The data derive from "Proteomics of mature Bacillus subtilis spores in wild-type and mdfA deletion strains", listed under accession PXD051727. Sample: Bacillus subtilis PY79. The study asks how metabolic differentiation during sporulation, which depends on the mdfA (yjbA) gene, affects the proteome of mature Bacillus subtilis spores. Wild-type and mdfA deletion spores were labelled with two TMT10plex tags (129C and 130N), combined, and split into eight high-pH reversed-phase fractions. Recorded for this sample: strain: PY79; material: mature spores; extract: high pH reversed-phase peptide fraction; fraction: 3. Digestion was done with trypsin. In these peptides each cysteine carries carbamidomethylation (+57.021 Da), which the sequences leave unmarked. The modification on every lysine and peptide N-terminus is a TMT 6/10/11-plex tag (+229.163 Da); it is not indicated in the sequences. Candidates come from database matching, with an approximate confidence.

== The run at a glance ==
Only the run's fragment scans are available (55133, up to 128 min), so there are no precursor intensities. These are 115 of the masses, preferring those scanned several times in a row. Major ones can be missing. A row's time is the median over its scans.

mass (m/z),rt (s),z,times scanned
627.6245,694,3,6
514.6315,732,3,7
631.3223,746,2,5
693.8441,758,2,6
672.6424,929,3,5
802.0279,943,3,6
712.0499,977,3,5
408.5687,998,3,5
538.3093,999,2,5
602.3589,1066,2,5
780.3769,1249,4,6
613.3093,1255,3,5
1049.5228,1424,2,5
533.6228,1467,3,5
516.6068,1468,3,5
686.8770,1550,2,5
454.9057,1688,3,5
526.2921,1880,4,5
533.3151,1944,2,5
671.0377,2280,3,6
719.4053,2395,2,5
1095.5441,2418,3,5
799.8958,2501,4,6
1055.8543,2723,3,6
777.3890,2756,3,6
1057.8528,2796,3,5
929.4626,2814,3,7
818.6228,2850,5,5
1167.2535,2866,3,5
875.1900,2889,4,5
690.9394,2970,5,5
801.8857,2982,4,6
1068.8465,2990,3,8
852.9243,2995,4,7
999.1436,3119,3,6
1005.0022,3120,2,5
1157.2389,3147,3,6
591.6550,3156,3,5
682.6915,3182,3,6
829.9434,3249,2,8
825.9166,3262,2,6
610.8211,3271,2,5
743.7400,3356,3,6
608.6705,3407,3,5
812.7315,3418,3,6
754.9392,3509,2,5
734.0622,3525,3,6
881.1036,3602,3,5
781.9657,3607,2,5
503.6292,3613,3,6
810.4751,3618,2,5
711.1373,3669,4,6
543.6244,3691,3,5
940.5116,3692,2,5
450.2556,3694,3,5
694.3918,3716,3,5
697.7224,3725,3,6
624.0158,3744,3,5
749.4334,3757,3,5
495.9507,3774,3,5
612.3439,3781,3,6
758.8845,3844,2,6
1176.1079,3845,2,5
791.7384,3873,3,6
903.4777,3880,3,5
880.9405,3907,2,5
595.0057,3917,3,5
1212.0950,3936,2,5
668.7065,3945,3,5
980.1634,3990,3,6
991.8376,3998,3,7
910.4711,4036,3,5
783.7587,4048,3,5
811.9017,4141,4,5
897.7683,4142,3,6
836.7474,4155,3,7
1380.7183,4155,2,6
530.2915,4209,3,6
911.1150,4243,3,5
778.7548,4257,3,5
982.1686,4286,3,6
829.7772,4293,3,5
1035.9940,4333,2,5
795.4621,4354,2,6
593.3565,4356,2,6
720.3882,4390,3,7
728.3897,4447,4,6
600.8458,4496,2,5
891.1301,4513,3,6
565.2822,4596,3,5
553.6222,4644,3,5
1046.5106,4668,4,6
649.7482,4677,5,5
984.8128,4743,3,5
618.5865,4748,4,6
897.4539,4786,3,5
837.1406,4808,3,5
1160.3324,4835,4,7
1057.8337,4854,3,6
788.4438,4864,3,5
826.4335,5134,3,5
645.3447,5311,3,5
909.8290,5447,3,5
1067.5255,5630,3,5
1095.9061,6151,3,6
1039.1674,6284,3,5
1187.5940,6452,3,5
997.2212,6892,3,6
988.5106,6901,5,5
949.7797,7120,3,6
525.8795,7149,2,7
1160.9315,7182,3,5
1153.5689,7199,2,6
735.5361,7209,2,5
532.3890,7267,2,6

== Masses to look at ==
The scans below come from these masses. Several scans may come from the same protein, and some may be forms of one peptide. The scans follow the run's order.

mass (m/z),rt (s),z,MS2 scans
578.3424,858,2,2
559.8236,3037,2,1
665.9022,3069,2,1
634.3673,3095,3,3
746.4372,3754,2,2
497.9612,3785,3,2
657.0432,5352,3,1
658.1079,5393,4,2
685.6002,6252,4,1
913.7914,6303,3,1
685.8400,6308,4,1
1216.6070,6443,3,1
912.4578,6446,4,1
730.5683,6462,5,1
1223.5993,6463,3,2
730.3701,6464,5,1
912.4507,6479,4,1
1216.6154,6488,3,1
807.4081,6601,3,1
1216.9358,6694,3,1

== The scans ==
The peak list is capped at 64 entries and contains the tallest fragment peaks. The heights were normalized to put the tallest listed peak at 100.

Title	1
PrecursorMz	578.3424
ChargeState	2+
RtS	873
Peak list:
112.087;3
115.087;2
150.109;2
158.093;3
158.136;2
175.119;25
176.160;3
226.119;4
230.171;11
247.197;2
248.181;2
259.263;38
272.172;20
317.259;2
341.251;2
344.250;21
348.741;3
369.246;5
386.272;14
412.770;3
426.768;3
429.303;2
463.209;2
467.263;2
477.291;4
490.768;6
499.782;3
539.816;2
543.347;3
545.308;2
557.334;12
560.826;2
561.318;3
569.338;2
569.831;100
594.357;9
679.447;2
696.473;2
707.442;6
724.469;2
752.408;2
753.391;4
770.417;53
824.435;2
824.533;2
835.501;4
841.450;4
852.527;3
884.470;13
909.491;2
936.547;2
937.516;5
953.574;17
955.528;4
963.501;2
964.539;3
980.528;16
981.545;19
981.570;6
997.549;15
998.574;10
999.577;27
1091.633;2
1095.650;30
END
Top hit: RPQLQER (very high, 99%)
Protein: GTP cyclohydrolase 1 (folE, P19465)
Assigned peaks: 112.087 [immonium R-NH3], 158.093 [y1-NH3], 175.119 [y1], 226.119 [PQ internal], 230.171 [intact tag], 386.272 [b1], 426.768 [b5++], 467.263 [PQLQ internal], 545.308 [y4], 569.338 [p-H2O++], 569.831 [p-NH3++], 594.357 [b3-NH3], 696.473 [a4], 707.442 [b4-NH3], 724.469 [b4], 752.408 [y6-H2O], 753.391 [y6-NH3], 770.417 [y6], 824.533 [a5], 835.501 [b5-NH3], 852.527 [b5], 953.574 [a6], 964.539 [b6-NH3], 981.570 [b6]

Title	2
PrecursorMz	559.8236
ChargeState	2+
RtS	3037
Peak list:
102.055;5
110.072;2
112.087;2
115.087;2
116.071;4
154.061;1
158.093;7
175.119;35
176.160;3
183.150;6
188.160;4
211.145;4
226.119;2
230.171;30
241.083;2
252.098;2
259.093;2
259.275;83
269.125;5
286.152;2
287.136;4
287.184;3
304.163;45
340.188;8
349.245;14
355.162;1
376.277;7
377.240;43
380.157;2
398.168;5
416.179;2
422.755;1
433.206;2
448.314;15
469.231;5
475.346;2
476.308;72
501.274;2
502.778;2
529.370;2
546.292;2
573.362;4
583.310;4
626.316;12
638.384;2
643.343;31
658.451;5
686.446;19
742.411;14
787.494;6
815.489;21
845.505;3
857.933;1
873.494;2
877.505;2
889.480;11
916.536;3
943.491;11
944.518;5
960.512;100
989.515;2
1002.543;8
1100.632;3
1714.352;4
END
Top hit: FVPIEER (very high, 99%)
Protein: Citrate synthase 2 (citZ, P39120)
Assigned peaks: 102.055 [immonium E], 112.087 [immonium R-NH3], 158.093 [y1-NH3], 175.119 [y1], 183.150 [PI-CO internal], 211.145 [PI internal], 230.171 [intact tag], 241.083 [EE-H2O internal], 259.093 [EE internal], 286.152 [y2-H2O], 287.136 [y2-NH3], 304.163 [y2], 340.188 [PIE internal], 349.245 [a1], 377.240 [b1], 416.179 [y3-NH3], 433.206 [y3], 448.314 [a2], 469.231 [PIEE internal], 476.308 [b2], 546.292 [y4], 573.362 [b3], 626.316 [y5-NH3], 643.343 [y5], 658.451 [a4], 686.446 [b4], 742.411 [y6], 787.494 [a5], 815.489 [b5]

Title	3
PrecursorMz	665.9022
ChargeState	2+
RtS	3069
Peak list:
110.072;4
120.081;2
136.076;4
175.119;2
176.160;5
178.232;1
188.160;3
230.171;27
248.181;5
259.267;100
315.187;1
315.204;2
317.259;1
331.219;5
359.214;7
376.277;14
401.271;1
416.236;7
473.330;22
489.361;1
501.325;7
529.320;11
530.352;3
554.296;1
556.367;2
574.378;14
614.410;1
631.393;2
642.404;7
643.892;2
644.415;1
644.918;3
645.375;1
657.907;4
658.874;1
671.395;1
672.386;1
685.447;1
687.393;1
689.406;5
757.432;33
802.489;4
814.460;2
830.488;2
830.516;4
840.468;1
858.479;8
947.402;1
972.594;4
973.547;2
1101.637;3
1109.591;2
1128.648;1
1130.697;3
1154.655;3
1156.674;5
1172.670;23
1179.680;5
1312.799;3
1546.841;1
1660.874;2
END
Top hit: EGLLDTPK (very high, 99%)
Protein: GTP cyclohydrolase 1 (folE, P19465)
Assigned peaks: 230.171 [intact tag], 331.219 [a1], 359.214 [b1], 376.277 [y1], 416.236 [b2], 473.330 [y2], 501.325 [a3], 529.320 [b3], 556.367 [y3-H2O], 574.378 [y3], 614.410 [a4], 642.404 [b4], 671.395 [y4-H2O], 689.406 [y4], 757.432 [b5], 802.489 [y5], 830.488 [a6], 840.468 [b6-H2O], 858.479 [b6], 972.594 [y7]

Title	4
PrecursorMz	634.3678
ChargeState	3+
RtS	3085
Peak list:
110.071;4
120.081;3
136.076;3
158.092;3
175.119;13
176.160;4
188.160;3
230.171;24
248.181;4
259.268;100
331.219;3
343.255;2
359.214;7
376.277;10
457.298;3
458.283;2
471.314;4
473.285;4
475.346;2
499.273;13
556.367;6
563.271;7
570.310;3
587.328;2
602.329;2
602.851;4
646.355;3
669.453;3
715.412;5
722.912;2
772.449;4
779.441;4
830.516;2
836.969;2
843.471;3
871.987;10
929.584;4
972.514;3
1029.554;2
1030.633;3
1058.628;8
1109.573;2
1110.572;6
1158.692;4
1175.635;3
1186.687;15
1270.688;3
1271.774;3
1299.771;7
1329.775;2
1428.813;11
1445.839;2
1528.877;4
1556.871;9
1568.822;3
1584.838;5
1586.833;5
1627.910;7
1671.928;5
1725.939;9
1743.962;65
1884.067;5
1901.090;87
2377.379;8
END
Top hit: EVNKEQIEQAVR (very high, 99%)
Protein: GTP cyclohydrolase 1 (folE, P19465)
Assigned peaks: 158.092 [y1-NH3], 175.119 [y1], 230.171 [intact tag], 331.219 [a1], 359.214 [b1], 458.283 [b2], 473.285 [y4], 602.329 [y5], 715.412 [y6], 843.471 [y7], 929.584 [b4], 972.514 [y8], 1030.633 [a5], 1058.628 [b5], 1158.692 [a6], 1186.687 [b6], 1271.774 [a7], 1299.771 [b7], 1329.775 [y9], 1428.813 [b8], 1528.877 [a9], 1556.871 [b9], 1627.910 [b10], 1901.090 [p]

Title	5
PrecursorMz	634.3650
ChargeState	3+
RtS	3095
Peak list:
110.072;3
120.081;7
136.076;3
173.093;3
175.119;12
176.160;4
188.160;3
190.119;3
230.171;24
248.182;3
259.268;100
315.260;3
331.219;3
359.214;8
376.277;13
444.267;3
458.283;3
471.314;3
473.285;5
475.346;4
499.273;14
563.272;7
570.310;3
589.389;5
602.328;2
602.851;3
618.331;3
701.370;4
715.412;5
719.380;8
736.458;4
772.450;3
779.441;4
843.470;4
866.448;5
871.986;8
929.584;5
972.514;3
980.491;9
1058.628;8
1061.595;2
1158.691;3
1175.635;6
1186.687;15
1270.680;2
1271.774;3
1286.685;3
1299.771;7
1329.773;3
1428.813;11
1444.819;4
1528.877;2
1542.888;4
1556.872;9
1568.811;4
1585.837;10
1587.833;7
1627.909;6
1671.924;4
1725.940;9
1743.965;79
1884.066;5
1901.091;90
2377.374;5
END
Same precursor as scan 4 and at about the same time. Recurring here: scan 4's b10, y1, y4, y5, y6, y7, y8 and y9.
Top hit: EVNKEQIEQAVR (very high, 99%)
Protein: GTP cyclohydrolase 1 (folE, P19465)
Assigned peaks: 175.119 [y1], 230.171 [intact tag], 331.219 [a1], 359.214 [b1], 458.283 [b2], 473.285 [y4], 602.328 [y5], 715.412 [y6], 843.470 [y7], 929.584 [b4], 972.514 [y8], 1058.628 [b5], 1158.691 [a6], 1186.687 [b6], 1271.774 [a7], 1299.771 [b7], 1329.773 [y9], 1428.813 [b8], 1528.877 [a9], 1542.888 [y11], 1556.872 [b9], 1627.909 [b10], 1901.091 [p]

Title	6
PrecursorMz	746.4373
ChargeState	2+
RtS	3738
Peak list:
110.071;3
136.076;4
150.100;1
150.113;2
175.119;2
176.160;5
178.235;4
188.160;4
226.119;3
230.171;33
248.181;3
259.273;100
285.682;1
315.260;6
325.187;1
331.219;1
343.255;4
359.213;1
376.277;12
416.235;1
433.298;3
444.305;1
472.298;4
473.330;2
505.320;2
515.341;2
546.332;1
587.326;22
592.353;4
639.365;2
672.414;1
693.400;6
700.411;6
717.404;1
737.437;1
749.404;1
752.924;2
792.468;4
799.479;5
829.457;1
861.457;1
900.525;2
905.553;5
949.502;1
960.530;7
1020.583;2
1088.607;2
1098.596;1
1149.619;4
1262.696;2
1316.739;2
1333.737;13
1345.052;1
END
Top hit: IEDIVTSEK (very high, 99%)
Protein: Citrate synthase 2 (citZ, P39120)
Assigned peaks: 230.171 [intact tag], 315.260 [a1], 343.255 [b1], 376.277 [y1], 444.305 [a2], 472.298 [b2], 505.320 [y2], 587.326 [b3], 592.353 [y3], 672.414 [a4], 693.400 [y4], 700.411 [b4], 737.437 [p-H2O++], 792.468 [y5], 799.479 [b5], 900.525 [b6], 905.553 [y6], 1020.583 [y7], 1098.596 [b8-H2O], 1149.619 [y8]

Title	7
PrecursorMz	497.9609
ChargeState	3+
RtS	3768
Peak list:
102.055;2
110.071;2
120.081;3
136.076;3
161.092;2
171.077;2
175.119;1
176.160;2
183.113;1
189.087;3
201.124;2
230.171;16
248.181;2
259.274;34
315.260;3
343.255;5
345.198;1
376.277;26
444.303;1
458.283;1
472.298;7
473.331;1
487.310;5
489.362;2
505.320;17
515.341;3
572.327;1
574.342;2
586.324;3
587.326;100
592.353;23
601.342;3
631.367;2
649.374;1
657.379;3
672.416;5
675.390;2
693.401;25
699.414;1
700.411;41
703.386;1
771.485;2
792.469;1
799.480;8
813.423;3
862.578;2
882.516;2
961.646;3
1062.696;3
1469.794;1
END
The same neutral mass as scan 6, at another charge and at about the same time. Shared peaks include that scan's b3, b4, b5, y1, y2, y3, y4 and y5.
Top hit: IEDIVTSEK (very high, 99%)
Protein: Citrate synthase 2 (citZ, P39120)
Assigned peaks: 102.055 [immonium E], 161.092 [TS-CO internal], 171.077 [TS-H2O internal], 183.113 [VT-H2O internal], 189.087 [TS internal], 201.124 [VT internal], 230.171 [intact tag], 315.260 [a1], 343.255 [b1], 376.277 [y1], 444.303 [a2], 472.298 [b2], 487.310 [y2-H2O], 505.320 [y2], 574.342 [y3-H2O], 587.326 [b3], 592.353 [y3], 672.416 [a4], 675.390 [y4-H2O], 693.401 [y4], 700.411 [b4], 771.485 [a5], 792.469 [y5], 799.480 [b5], 882.516 [b6-H2O]

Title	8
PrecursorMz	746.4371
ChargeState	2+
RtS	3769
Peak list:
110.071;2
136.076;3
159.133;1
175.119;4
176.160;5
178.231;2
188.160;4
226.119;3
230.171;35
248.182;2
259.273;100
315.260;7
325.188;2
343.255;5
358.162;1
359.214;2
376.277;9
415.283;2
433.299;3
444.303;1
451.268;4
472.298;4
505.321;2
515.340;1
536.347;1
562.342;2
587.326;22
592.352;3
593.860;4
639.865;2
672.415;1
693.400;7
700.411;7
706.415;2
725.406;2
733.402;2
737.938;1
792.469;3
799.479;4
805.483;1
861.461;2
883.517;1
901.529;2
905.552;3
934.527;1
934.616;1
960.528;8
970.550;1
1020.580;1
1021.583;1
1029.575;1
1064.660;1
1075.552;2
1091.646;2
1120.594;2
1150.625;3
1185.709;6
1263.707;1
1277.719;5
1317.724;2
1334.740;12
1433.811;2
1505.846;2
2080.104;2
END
Same precursor as scan 6. Recurring here: scan 6's b5, y1, y2, y3, y4, y5, y6 and y7.
Top hit: IEDIVTSEK (very high, 99%)
Protein: Citrate synthase 2 (citZ, P39120)
Assigned peaks: 230.171 [intact tag], 315.260 [a1], 343.255 [b1], 358.162 [EDI internal], 376.277 [y1], 444.303 [a2], 472.298 [b2], 505.321 [y2], 587.326 [b3], 592.352 [y3], 672.415 [a4], 693.400 [y4], 700.411 [b4], 792.469 [y5], 799.479 [b5], 905.552 [y6], 1020.580 [y7], 1021.583 [y7 13C]

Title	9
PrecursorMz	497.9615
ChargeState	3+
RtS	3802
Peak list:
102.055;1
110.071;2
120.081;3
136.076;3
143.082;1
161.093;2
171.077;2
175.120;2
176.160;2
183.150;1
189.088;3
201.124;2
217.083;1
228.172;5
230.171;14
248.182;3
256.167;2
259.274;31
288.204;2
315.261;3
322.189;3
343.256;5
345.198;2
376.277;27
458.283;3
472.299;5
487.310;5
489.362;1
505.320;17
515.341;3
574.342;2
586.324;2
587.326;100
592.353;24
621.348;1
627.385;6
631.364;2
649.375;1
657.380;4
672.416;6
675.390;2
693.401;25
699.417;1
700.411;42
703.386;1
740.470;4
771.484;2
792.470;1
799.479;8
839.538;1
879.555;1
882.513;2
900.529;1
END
Same precursor as scan 7. Shared peaks include scan 7's b3, b4, b5, y1, y2, y3, y4 and y5.
Top hit: IEDIVTSEK (very high, 99%)
Protein: Citrate synthase 2 (citZ, P39120)
Assigned peaks: 102.055 [immonium E], 161.093 [TS-CO internal], 171.077 [TS-H2O internal], 189.088 [TS internal], 201.124 [VT internal], 217.083 [SE internal], 230.171 [intact tag], 315.261 [a1], 343.256 [b1], 376.277 [y1], 472.299 [b2], 487.310 [y2-H2O], 505.320 [y2], 574.342 [y3-H2O], 587.326 [b3], 592.353 [y3], 672.416 [a4], 675.390 [y4-H2O], 693.401 [y4], 700.411 [b4], 771.484 [a5], 792.470 [y5], 799.479 [b5], 882.513 [b6-H2O], 900.529 [b6]

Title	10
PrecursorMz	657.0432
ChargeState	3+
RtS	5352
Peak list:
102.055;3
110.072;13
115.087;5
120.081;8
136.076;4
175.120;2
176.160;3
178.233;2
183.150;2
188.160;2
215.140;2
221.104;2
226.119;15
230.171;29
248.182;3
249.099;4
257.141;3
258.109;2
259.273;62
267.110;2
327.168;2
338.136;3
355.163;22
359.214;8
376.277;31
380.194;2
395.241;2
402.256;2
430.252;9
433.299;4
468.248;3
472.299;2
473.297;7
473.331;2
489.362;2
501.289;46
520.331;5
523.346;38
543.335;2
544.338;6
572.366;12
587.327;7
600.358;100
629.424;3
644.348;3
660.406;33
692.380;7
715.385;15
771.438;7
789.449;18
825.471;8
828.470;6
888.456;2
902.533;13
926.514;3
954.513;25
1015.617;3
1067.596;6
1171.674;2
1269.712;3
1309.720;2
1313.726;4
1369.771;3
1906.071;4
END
Top hit: EAAVPQEIIEHFK (very high, 99%)
Protein: Citrate synthase 2 (citZ, P39120)
Assigned peaks: 102.055 [immonium E], 110.072 [immonium H], 120.081 [immonium F], 226.119 [PQ internal], 230.171 [intact tag], 249.099 [EH-H2O internal], 258.109 [QE internal], 267.110 [EH internal], 355.163 [PQE internal], 359.214 [b1], 376.277 [y1], 380.194 [IEH internal], 402.256 [a2], 430.252 [b2], 468.248 [PQEI internal], 473.297 [a3], 501.289 [b3], 523.346 [y2], 572.366 [a4], 600.358 [b4], 660.406 [y3], 715.385 [b11-NH3++], 771.438 [y4-H2O], 789.449 [y4], 825.471 [b6], 902.533 [y5], 926.514 [a7], 954.513 [b7], 1015.617 [y6], 1067.596 [b8], 1309.720 [b10], 1369.771 [y9]

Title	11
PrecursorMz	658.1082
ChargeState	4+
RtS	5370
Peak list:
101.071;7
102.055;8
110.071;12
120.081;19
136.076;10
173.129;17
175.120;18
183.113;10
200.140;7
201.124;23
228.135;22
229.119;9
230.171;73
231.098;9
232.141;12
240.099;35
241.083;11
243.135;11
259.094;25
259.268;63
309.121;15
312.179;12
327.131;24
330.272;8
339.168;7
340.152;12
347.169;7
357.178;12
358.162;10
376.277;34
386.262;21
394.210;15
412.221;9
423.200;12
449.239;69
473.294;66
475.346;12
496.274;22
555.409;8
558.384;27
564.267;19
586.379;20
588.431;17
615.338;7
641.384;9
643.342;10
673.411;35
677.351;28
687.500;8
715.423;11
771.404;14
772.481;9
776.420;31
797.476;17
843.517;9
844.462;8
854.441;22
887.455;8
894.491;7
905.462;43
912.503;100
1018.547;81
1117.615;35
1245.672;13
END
Top hit: EHFQTIFGEN[Deamidated]HEELVLVK as its M+1 isotope (moderate, 80%); alternatively EHFQTIFGENHEELVLVK as its M+2 isotope (very low, 5%)
The extra dalton could be deamidation or an isotope peak.
Protein: GTP cyclohydrolase 1 (folE, P19465)
Assigned peaks (first sequence): 101.071 [immonium Q], 102.055 [immonium E], 110.071 [immonium H], 120.081 [immonium F], 230.171 [intact tag], 376.277 [y1], 475.346 [y2], 496.274 [b2], 588.431 [y3], 643.342 [b3], 687.500 [y4], 771.404 [b4], 854.441 [b5-H2O]

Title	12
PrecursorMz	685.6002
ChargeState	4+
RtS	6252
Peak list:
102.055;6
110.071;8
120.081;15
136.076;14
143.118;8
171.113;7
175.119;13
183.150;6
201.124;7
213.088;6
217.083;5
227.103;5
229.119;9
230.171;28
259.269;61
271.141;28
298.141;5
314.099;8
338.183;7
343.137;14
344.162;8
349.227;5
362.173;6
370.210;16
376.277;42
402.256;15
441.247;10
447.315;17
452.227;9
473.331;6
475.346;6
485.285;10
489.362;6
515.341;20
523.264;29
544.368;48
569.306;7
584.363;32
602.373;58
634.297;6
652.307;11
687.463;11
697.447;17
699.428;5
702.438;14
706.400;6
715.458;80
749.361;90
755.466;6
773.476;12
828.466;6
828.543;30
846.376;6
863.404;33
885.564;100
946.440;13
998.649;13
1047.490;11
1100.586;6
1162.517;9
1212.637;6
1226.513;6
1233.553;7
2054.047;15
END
Top hit: TAISLLGLLDSEADTM[Oxidation]NPEANYR (very high, 99%)
Protein: Citrate synthase 2 (citZ, P39120)
Assigned peaks: 102.055 [immonium E], 136.076 [immonium Y], 143.118 [LG-CO internal], 171.113 [LG internal], 175.119 [y1], 201.124 [IS internal], 217.083 [SE internal], 227.103 [PE internal], 229.119 [LD internal], 230.171 [intact tag], 298.141 [PEA internal], 338.183 [y2], 402.256 [b2], 452.227 [y3], 515.341 [b3], 523.264 [y4], 584.363 [b4-H2O], 602.373 [b4], 634.297 [y5-H2O], 652.307 [y5], 687.463 [a5], 697.447 [b5-H2O], 715.458 [b5], 749.361 [y6], 828.543 [b6], 846.376 [y7-NH3], 863.404 [y7], 885.564 [b7], 946.440 [y8-CH4SO], 998.649 [b8], 1047.490 [y9-CH4SO], 1162.517 [y10-CH4SO], 1226.513 [y10], 1233.553 [y11-CH4SO]

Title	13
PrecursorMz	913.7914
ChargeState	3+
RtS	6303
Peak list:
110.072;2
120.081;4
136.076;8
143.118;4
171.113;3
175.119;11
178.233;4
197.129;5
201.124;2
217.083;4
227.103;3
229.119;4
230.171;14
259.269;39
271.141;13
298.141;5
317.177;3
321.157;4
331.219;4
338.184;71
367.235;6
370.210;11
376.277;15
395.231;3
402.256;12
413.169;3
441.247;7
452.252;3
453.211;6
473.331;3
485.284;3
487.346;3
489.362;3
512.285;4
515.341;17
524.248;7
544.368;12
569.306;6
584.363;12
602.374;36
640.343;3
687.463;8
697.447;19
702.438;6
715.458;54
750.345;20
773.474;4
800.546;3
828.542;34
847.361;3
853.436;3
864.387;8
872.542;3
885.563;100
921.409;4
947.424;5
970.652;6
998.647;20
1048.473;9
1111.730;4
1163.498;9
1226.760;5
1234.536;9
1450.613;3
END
Same neutral mass as scan 12, in a different charge state. The peaks in common include that scan's b3, b4, b5, b6, b7, b8, y1 and y2.
Top hit: TAISLLGLLDSEADTM[Oxidation]NPEANYR (very high, 99%)
Protein: Citrate synthase 2 (citZ, P39120)
Assigned peaks: 136.076 [immonium Y], 143.118 [LG-CO internal], 171.113 [LG internal], 175.119 [y1], 201.124 [IS internal], 217.083 [SE internal], 227.103 [PE internal], 229.119 [LD internal], 230.171 [intact tag], 298.141 [PEA internal], 321.157 [y2-NH3], 331.219 [b1], 338.184 [y2], 402.256 [b2], 487.346 [a3], 515.341 [b3], 584.363 [b4-H2O], 602.374 [b4], 687.463 [a5], 697.447 [b5-H2O], 715.458 [b5], 800.546 [a6], 828.542 [b6], 885.563 [b7], 947.424 [y17-H2O++], 970.652 [a8], 998.647 [b8], 1111.730 [b9], 1226.760 [b10]

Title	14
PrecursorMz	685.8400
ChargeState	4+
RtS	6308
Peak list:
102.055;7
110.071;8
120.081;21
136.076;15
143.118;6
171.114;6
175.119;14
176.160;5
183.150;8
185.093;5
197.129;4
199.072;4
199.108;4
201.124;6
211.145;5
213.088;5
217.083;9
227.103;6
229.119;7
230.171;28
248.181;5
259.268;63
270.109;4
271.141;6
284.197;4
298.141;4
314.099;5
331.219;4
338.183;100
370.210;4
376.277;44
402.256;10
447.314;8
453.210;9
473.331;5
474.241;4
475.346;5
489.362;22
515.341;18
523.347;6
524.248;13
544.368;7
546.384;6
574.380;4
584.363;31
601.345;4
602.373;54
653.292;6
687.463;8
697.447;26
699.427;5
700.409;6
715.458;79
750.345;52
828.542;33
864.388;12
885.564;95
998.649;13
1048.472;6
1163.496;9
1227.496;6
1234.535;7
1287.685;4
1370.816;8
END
Against scan 12, this peptide measures about 0.96 Da heavier. Recurring here: scan 12's b3, b4, b5, b6, b7, b8, y1 and y2. Shifted by that mass: that scan's y10 to 1227.496.
Top hit: TAISLLGLLDSEADTM[Oxidation]NPEAN[Deamidated]YR (very high, 99%)
Protein: Citrate synthase 2 (citZ, P39120)
Assigned peaks: 102.055 [immonium E], 136.076 [immonium Y], 143.118 [LG-CO internal], 171.114 [LG internal], 175.119 [y1], 199.072 [SE-H2O internal], 199.108 [PE-CO internal], 201.124 [IS internal], 217.083 [SE internal], 227.103 [PE internal], 229.119 [LD internal], 230.171 [intact tag], 284.197 [LLG internal], 298.141 [PEA internal], 331.219 [b1], 338.183 [y2], 402.256 [b2], 453.210 [y3], 515.341 [b3], 524.248 [y4], 574.380 [a4], 584.363 [b4-H2O], 602.373 [b4], 653.292 [y5], 687.463 [a5], 697.447 [b5-H2O], 715.458 [b5], 750.345 [y6], 828.542 [b6], 864.388 [y7], 885.564 [b7], 998.649 [b8], 1048.472 [y9-CH4SO], 1163.496 [y10-CH4SO], 1227.496 [y10], 1234.535 [y11-CH4SO]

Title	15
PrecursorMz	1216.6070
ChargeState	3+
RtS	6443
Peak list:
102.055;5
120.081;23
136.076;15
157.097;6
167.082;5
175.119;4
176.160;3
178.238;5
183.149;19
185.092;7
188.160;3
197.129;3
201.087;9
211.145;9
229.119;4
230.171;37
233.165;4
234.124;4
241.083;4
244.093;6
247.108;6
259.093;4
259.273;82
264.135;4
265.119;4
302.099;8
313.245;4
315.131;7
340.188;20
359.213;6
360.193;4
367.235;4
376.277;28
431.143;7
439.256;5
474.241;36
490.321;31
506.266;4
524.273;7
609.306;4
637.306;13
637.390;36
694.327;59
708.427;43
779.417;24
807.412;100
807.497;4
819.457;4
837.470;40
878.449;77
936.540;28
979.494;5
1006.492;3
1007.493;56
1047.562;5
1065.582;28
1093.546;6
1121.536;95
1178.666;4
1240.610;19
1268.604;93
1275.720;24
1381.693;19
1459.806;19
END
Top hit: EDYGIAENFLYTLN[Deamidated]GEEPSPIEVEAFNK (high, 85%); alternatively EDYGIAENFLYTLNGEEPSPIEVEAFNK as its M+1 isotope (very low, 5%)
The extra dalton could be deamidation or an isotope peak.
Protein: Citrate synthase 2 (citZ, P39120)
Assigned peaks (first sequence): 102.055 [immonium E], 120.081 [immonium F], 136.076 [immonium Y], 157.097 [PS-CO internal], 167.082 [PS-H2O internal], 183.149 [PI-CO internal], 185.092 [PS internal], 201.087 [AE internal], 211.145 [PI internal], 229.119 [LN[Deamidated] internal], 230.171 [intact tag], 241.083 [EE-H2O internal], 244.093 [EN internal], 247.108 [YT-H2O internal], 259.093 [EE internal], 265.119 [YT internal], 302.099 [N[Deamidated]GE internal], 315.131 [AEN internal], 340.188 [PIE internal], 359.213 [b1], 376.277 [y1], 431.143 [N[Deamidated]GEE internal], 439.256 [PIEV internal], 474.241 [b2], 490.321 [y2], 524.273 [PSPIE internal], 609.306 [a3], 637.306 [b3], 637.390 [y3], 694.327 [b4], 708.427 [y4], 779.417 [a5], 807.412 [b5], 819.457 [y5-H2O], 837.470 [y5], 878.449 [b6], 936.540 [y6], 979.494 [a7], 1007.493 [b7], 1047.562 [y7-H2O], 1065.582 [y7], 1093.546 [a8], 1121.536 [b8], 1178.666 [y8], 1240.610 [a9], 1268.604 [b9], 1275.720 [y9], 1381.693 [b10], 1459.806 [y11]

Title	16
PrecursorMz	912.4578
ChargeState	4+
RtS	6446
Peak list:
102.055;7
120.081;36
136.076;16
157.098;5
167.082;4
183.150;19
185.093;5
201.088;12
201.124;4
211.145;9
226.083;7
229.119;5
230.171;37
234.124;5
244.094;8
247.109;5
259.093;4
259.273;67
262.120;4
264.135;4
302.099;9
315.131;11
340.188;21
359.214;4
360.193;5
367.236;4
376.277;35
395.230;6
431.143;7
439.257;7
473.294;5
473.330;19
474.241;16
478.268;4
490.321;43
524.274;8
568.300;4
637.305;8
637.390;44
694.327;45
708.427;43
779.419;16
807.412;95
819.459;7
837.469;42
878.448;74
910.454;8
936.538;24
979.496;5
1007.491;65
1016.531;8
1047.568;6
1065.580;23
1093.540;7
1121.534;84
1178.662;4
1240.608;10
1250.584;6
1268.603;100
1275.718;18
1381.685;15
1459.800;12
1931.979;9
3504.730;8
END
Compared with scan 15, the neutral mass is about 1.00 Da lighter. The peaks in common include that scan's y3, y4, y5, y6, y7, y8, y9 and y11.
Top hit: EDYGIAENFLYTLNGEEPSPIEVEAFNK (very high, 99%)
Protein: Citrate synthase 2 (citZ, P39120)
Assigned peaks: 102.055 [immonium E], 120.081 [immonium F], 136.076 [immonium Y], 157.098 [PS-CO internal], 167.082 [PS-H2O internal], 183.150 [PI-CO internal], 185.093 [PS internal], 201.088 [AE internal], 201.124 [EV-CO internal], 211.145 [PI internal], 226.083 [EN-H2O internal], 229.119 [EV internal], 230.171 [intact tag], 234.124 [NF-CO internal], 244.094 [EN internal], 259.093 [EE internal], 262.120 [NF internal], 315.131 [AEN internal], 340.188 [PIE internal], 359.214 [b1], 376.277 [y1], 395.230 [PSPI internal], 439.257 [PIEV internal], 473.294 [y2-NH3], 474.241 [b2], 490.321 [y2], 524.274 [PSPIE internal], 568.300 [PIEVE internal], 637.305 [b3], 637.390 [y3], 694.327 [b4], 708.427 [y4], 779.419 [a5], 807.412 [b5], 819.459 [y5-H2O], 837.469 [y5], 878.448 [b6], 936.538 [y6], 979.496 [a7], 1007.491 [b7], 1047.568 [y7-H2O], 1065.580 [y7], 1093.540 [a8], 1121.534 [b8], 1178.662 [y8], 1240.608 [a9], 1250.584 [b9-H2O], 1268.603 [b9], 1275.718 [y9], 1381.685 [b10], 1459.800 [y11]

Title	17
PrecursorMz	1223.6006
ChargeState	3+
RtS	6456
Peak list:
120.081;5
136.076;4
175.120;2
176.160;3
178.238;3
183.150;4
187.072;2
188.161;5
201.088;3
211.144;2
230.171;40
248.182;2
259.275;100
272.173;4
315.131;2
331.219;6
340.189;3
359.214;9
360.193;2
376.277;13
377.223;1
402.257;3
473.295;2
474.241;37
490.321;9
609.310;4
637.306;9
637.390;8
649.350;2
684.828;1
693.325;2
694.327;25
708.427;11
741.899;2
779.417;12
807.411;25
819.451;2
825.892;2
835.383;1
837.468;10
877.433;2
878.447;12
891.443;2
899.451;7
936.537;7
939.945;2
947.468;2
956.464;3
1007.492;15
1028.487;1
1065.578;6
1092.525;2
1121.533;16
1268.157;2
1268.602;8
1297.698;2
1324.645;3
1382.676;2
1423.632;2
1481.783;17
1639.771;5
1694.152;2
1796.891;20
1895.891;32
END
Against scan 16, the neutral mass is about 21.98 Da heavier. Shared peaks include that scan's b8, b9, y1, y2, y3, y4, y5 and y6. Shifted by that mass: scan 16's y9 to 1297.698, y11 to 1481.783.
Top hit: EDYGIAENFLYTLNGEEPSPIEVEAFNK with a sodium ion in place of a proton (+21.982 Da) (unlocalised) (high, 90%)
Protein: Citrate synthase 2 (citZ, P39120)
Assigned peaks: 120.081 [immonium F], 136.076 [immonium Y], 183.150 [PI-CO internal], 187.072 [GE internal], 201.088 [AE internal], 211.144 [PI internal], 230.171 [intact tag], 315.131 [AEN internal], 331.219 [a1], 359.214 [b1], 376.277 [y1], 473.295 [y2-NH3], 474.241 [b2], 490.321 [y2], 609.310 [a3], 637.306 [b3], 637.390 [y3], 649.350 [y9++], 694.327 [b4], 708.427 [y4], 779.417 [a5], 807.411 [b5], 819.451 [y5-H2O], 837.468 [y5], 878.447 [b6], 936.537 [y6], 1007.492 [b7], 1121.533 [b8], 1268.602 [b9], 1297.698 [y9], 1481.783 [y11], 1796.891 [y14]

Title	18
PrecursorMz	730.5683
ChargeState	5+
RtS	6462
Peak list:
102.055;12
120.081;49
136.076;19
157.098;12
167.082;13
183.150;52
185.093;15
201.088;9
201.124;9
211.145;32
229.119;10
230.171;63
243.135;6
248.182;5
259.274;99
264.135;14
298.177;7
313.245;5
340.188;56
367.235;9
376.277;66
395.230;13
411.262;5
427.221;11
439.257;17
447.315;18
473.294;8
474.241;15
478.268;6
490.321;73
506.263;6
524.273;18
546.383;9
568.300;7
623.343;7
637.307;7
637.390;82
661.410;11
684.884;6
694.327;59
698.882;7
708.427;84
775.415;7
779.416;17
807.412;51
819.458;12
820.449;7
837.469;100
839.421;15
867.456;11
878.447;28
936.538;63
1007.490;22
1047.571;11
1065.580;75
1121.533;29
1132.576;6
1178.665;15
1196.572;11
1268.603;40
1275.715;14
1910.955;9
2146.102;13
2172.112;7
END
Top hit: EDYGIAENFLYTLN[Deamidated]GEEPSPIEVEAFNK as its M+1 isotope (moderate, 80%); alternatively EDYGIAENFLYTLNGEEPSPIEVEAFNK as its M+2 isotope (very low, 10%)
The extra dalton could be deamidation or an isotope peak.
Protein: Citrate synthase 2 (citZ, P39120)
Assigned peaks (first sequence): 102.055 [immonium E], 120.081 [immonium F], 136.076 [immonium Y], 157.098 [PS-CO internal], 167.082 [PS-H2O internal], 183.150 [PI-CO internal], 185.093 [PS internal], 201.088 [AE internal], 201.124 [LN[Deamidated]-CO internal], 211.145 [PI internal], 229.119 [LN[Deamidated] internal], 230.171 [intact tag], 243.135 [IE internal], 298.177 [SPI internal], 340.188 [PIE internal], 376.277 [y1], 395.230 [PSPI internal], 427.221 [SPIE internal], 439.257 [PIEV internal], 473.294 [y2-NH3], 474.241 [b2], 490.321 [y2], 524.273 [PSPIE internal], 568.300 [PIEVE internal], 623.343 [PSPIEV internal], 637.307 [b3], 637.390 [y3], 694.327 [b4], 708.427 [y4], 779.416 [a5], 807.412 [b5], 819.458 [y5-H2O], 820.449 [y5-NH3], 837.469 [y5], 878.447 [b6], 936.538 [y6], 1007.490 [b7], 1047.571 [y7-H2O], 1065.580 [y7], 1121.533 [b8], 1178.665 [y8], 1268.603 [b9], 1275.715 [y9]

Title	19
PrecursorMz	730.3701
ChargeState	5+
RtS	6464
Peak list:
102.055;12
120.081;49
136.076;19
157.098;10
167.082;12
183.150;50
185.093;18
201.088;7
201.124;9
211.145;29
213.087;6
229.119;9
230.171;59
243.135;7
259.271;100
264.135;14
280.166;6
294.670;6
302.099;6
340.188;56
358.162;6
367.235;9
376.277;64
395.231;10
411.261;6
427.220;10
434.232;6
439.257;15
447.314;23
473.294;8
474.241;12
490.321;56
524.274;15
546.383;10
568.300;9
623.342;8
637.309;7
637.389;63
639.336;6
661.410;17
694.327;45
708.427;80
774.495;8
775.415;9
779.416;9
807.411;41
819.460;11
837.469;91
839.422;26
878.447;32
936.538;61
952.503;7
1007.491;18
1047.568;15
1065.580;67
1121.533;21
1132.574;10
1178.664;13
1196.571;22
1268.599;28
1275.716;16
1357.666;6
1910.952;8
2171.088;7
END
Top hit: EDYGIAENFLYTLNGEEPSPIEVEAFNK as its M+1 isotope (moderate, 65%); alternatively EDYGIAENFLYTLN[Deamidated]GEEPSPIEVEAFNK (very low, 30%)
The extra dalton could be deamidation or an isotope peak.
Protein: Citrate synthase 2 (citZ, P39120)
Assigned peaks (first sequence): 102.055 [immonium E], 120.081 [immonium F], 136.076 [immonium Y], 157.098 [PS-CO internal], 167.082 [PS-H2O internal], 183.150 [PI-CO internal], 185.093 [PS internal], 201.088 [AE internal], 201.124 [EV-CO internal], 211.145 [PI internal], 229.119 [EV internal], 230.171 [intact tag], 243.135 [IE internal], 340.188 [PIE internal], 358.162 [EVE internal], 376.277 [y1], 395.231 [PSPI internal], 427.220 [SPIE internal], 439.257 [PIEV internal], 473.294 [y2-NH3], 474.241 [b2], 490.321 [y2], 524.274 [PSPIE internal], 568.300 [PIEVE internal], 623.342 [PSPIEV internal], 637.309 [b3], 637.389 [y3], 639.336 [PIEVEA internal], 694.327 [b4], 708.427 [y4], 779.416 [a5], 807.411 [b5], 819.460 [y5-H2O], 837.469 [y5], 878.447 [b6], 936.538 [y6], 1007.491 [b7], 1047.568 [y7-H2O], 1065.580 [y7], 1121.533 [b8], 1178.664 [y8], 1268.599 [b9], 1275.716 [y9]

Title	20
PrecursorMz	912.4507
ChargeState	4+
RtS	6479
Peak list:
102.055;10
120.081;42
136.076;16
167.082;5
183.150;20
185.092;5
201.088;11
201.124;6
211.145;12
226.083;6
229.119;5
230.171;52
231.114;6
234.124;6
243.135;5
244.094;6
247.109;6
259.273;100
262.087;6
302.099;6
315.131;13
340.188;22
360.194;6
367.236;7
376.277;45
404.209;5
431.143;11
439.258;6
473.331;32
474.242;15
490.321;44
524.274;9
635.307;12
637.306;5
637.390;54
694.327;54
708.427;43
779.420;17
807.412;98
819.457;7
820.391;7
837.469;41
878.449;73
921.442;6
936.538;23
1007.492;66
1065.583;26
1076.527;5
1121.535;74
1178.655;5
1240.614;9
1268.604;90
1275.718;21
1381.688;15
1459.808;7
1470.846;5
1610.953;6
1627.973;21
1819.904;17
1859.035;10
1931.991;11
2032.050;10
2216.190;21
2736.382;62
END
Same precursor as scan 16. The peaks in common include that scan's y2, y3, y4, y5, y6, y7, y9 and y11.
Top hit: EDYGIAENFLYTLNGEEPSPIEVEAFNK (high, 90%)
Protein: Citrate synthase 2 (citZ, P39120)
Assigned peaks: 102.055 [immonium E], 120.081 [immonium F], 136.076 [immonium Y], 167.082 [PS-H2O internal], 183.150 [PI-CO internal], 185.092 [PS internal], 201.088 [AE internal], 201.124 [EV-CO internal], 211.145 [PI internal], 226.083 [EN-H2O internal], 229.119 [EV internal], 230.171 [intact tag], 243.135 [IE internal], 244.094 [EN internal], 315.131 [AEN internal], 340.188 [PIE internal], 376.277 [y1], 439.258 [PIEV internal], 474.242 [b2], 490.321 [y2], 524.274 [PSPIE internal], 637.306 [b3], 637.390 [y3], 694.327 [b4], 708.427 [y4], 779.420 [a5], 807.412 [b5], 819.457 [y5-H2O], 837.469 [y5], 878.449 [b6], 936.538 [y6], 1007.492 [b7], 1065.583 [y7], 1121.535 [b8], 1240.614 [a9], 1268.604 [b9], 1275.718 [y9], 1381.688 [b10], 1459.808 [y11]

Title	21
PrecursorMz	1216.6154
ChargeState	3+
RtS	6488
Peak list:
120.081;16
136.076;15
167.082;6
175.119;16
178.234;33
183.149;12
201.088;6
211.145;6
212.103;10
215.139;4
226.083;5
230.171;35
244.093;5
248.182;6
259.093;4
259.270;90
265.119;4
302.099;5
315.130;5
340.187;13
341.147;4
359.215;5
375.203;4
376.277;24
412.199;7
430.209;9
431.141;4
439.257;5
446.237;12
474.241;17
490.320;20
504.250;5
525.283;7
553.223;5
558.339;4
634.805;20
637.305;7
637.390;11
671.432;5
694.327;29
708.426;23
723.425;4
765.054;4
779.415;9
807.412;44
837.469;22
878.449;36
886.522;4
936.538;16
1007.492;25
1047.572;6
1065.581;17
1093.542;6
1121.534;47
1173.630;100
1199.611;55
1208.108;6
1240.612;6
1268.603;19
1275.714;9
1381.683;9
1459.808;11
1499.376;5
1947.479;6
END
Top hit: EDYGIAENFLYTLNGEEPSPIEVEAFNK as its M+1 isotope (moderate, 80%); alternatively EDYGIAENFLYTLN[Deamidated]GEEPSPIEVEAFNK (very low, 15%)
The extra dalton could be deamidation or an isotope peak.
Protein: Citrate synthase 2 (citZ, P39120)
Assigned peaks (first sequence): 120.081 [immonium F], 136.076 [immonium Y], 183.149 [PI-CO internal], 201.088 [AE internal], 211.145 [PI internal], 215.139 [TL internal], 226.083 [EN-H2O internal], 230.171 [intact tag], 244.093 [EN internal], 259.093 [EE internal], 265.119 [YT internal], 315.130 [AEN internal], 340.187 [PIE internal], 359.215 [b1], 375.203 [NFL internal], 376.277 [y1], 439.257 [PIEV internal], 474.241 [b2], 490.320 [y2], 504.250 [ENFL internal], 637.305 [b3], 637.390 [y3], 694.327 [b4], 708.426 [y4], 779.415 [a5], 807.412 [b5], 837.469 [y5], 878.449 [b6], 936.538 [y6], 1007.492 [b7], 1047.572 [y7-H2O], 1065.581 [y7], 1093.542 [a8], 1121.534 [b8], 1240.612 [a9], 1268.603 [b9], 1275.714 [y9], 1381.683 [b10], 1459.808 [y11]

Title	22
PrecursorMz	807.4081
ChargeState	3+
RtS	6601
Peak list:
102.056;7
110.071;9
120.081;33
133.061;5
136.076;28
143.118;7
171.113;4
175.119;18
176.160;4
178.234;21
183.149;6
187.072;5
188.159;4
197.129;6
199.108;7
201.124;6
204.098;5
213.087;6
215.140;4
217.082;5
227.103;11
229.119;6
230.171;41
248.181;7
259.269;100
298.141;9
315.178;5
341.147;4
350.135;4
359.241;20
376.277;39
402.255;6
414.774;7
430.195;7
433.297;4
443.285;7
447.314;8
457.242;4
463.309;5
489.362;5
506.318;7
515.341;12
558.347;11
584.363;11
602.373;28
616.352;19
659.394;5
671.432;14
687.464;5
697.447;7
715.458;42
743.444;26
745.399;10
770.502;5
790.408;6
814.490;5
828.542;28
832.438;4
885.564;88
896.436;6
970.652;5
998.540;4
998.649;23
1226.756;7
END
Against scan 13, the neutral mass is about 319.15 Da lighter. Recurring here: scan 13's b2, b3, b4, b5, b6, b7, b8 and b10.
Top hit: TAISLLGLLDSEADTM[Oxidation]NPEAN (very high, 99%)
Protein: Citrate synthase 2 (citZ, P39120)
Assigned peaks: 102.056 [immonium E], 133.061 [y1], 187.072 [y2-NH3], 204.098 [y2], 230.171 [intact tag], 298.141 [PEA internal], 341.147 [NPE internal], 402.255 [b2], 430.195 [y4], 515.341 [b3], 584.363 [b4-H2O], 602.373 [b4], 687.464 [a5], 697.447 [b5-H2O], 715.458 [b5], 828.542 [b6], 885.564 [b7], 970.652 [a8], 998.649 [b8], 1226.756 [b10]

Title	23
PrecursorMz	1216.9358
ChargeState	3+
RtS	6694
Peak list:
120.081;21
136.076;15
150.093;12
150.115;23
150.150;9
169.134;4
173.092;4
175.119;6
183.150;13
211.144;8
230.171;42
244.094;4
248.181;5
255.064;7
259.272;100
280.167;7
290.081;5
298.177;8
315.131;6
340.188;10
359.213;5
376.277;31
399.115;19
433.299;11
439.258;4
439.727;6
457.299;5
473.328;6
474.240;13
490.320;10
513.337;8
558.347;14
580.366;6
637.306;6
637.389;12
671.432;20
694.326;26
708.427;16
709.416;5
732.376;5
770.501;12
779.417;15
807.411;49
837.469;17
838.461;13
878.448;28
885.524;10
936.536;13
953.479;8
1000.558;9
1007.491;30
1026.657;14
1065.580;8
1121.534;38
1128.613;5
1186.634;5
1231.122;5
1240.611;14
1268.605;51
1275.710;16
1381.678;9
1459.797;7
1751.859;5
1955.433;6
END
Top hit: EDYGIAENFLYTLN[Deamidated]GEEPSPIEVEAFNK as its M+1 isotope (moderate, 75%)
Protein: Citrate synthase 2 (citZ, P39120), if the peptide is right
Assigned peaks: 120.081 [immonium F], 136.076 [immonium Y], 183.150 [PI-CO internal], 211.144 [PI internal], 230.171 [intact tag], 244.094 [EN internal], 280.167 [SPI-H2O internal], 298.177 [SPI internal], 315.131 [AEN internal], 340.188 [PIE internal], 359.213 [b1], 376.277 [y1], 439.258 [PIEV internal], 474.240 [b2], 490.320 [y2], 637.306 [b3], 637.389 [y3], 694.326 [b4], 708.427 [y4], 779.417 [a5], 807.411 [b5], 837.469 [y5], 878.448 [b6], 936.536 [y6], 1007.491 [b7], 1065.580 [y7], 1121.534 [b8], 1240.611 [a9], 1268.605 [b9], 1275.710 [y9], 1381.678 [b10], 1459.797 [y11]

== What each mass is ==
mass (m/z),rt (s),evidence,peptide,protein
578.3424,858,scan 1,RPQLQER,folE
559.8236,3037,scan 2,FVPIEER,citZ
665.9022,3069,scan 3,EGLLDTPK,folE
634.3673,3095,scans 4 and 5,EVNKEQIEQAVR,folE
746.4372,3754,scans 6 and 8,IEDIVTSEK,citZ
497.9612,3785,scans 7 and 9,IEDIVTSEK,citZ
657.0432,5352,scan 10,EAAVPQEIIEHFK,citZ
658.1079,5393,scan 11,EHFQTIFGEN[Deamidated]HEELVLVK as its M+1 isotope (uncertain),folE
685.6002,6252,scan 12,TAISLLGLLDSEADTM[Oxidation]NPEANYR,citZ
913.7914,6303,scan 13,TAISLLGLLDSEADTM[Oxidation]NPEANYR,citZ
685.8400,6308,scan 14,TAISLLGLLDSEADTM[Oxidation]NPEAN[Deamidated]YR,citZ
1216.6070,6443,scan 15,EDYGIAENFLYTLN[Deamidated]GEEPSPIEVEAFNK,citZ
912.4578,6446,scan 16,EDYGIAENFLYTLNGEEPSPIEVEAFNK,citZ
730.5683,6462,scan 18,EDYGIAENFLYTLN[Deamidated]GEEPSPIEVEAFNK as its M+1 isotope (uncertain),citZ
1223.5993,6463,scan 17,"EDYGIAENFLYTLNGEEPSPIEVEAFNK and a sodium ion in place of a proton (+21.982 Da), position not fixed by the fragments",citZ
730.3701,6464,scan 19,EDYGIAENFLYTLNGEEPSPIEVEAFNK as its M+1 isotope (uncertain),citZ
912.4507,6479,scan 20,EDYGIAENFLYTLNGEEPSPIEVEAFNK,citZ
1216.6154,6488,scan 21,EDYGIAENFLYTLNGEEPSPIEVEAFNK as its M+1 isotope (uncertain),citZ
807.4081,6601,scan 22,TAISLLGLLDSEADTM[Oxidation]NPEAN,citZ
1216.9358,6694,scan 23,EDYGIAENFLYTLN[Deamidated]GEEPSPIEVEAFNK as its M+1 isotope (uncertain),"citZ, if the peptide is right"

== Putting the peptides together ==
- Scans 1, 3, 4, 5 and 11: 4 peptides of GTP cyclohydrolase 1 (folE, P19465). These scans cover residues 3-14, 27-34, 53-70 and 116-122 of its 190 residues.
- Scans 2, 6, 7, 8, 9, 10, 12, 13, 14, 15, 16, 17, 18, 19, 20, 21 and 22: 6 peptides of Citrate synthase 2 (citZ, P39120). These scans cover residues 69-81, 96-118, 148-175, 293-301 and 365-371 of its 372 residues. Scan 23 may belong here too.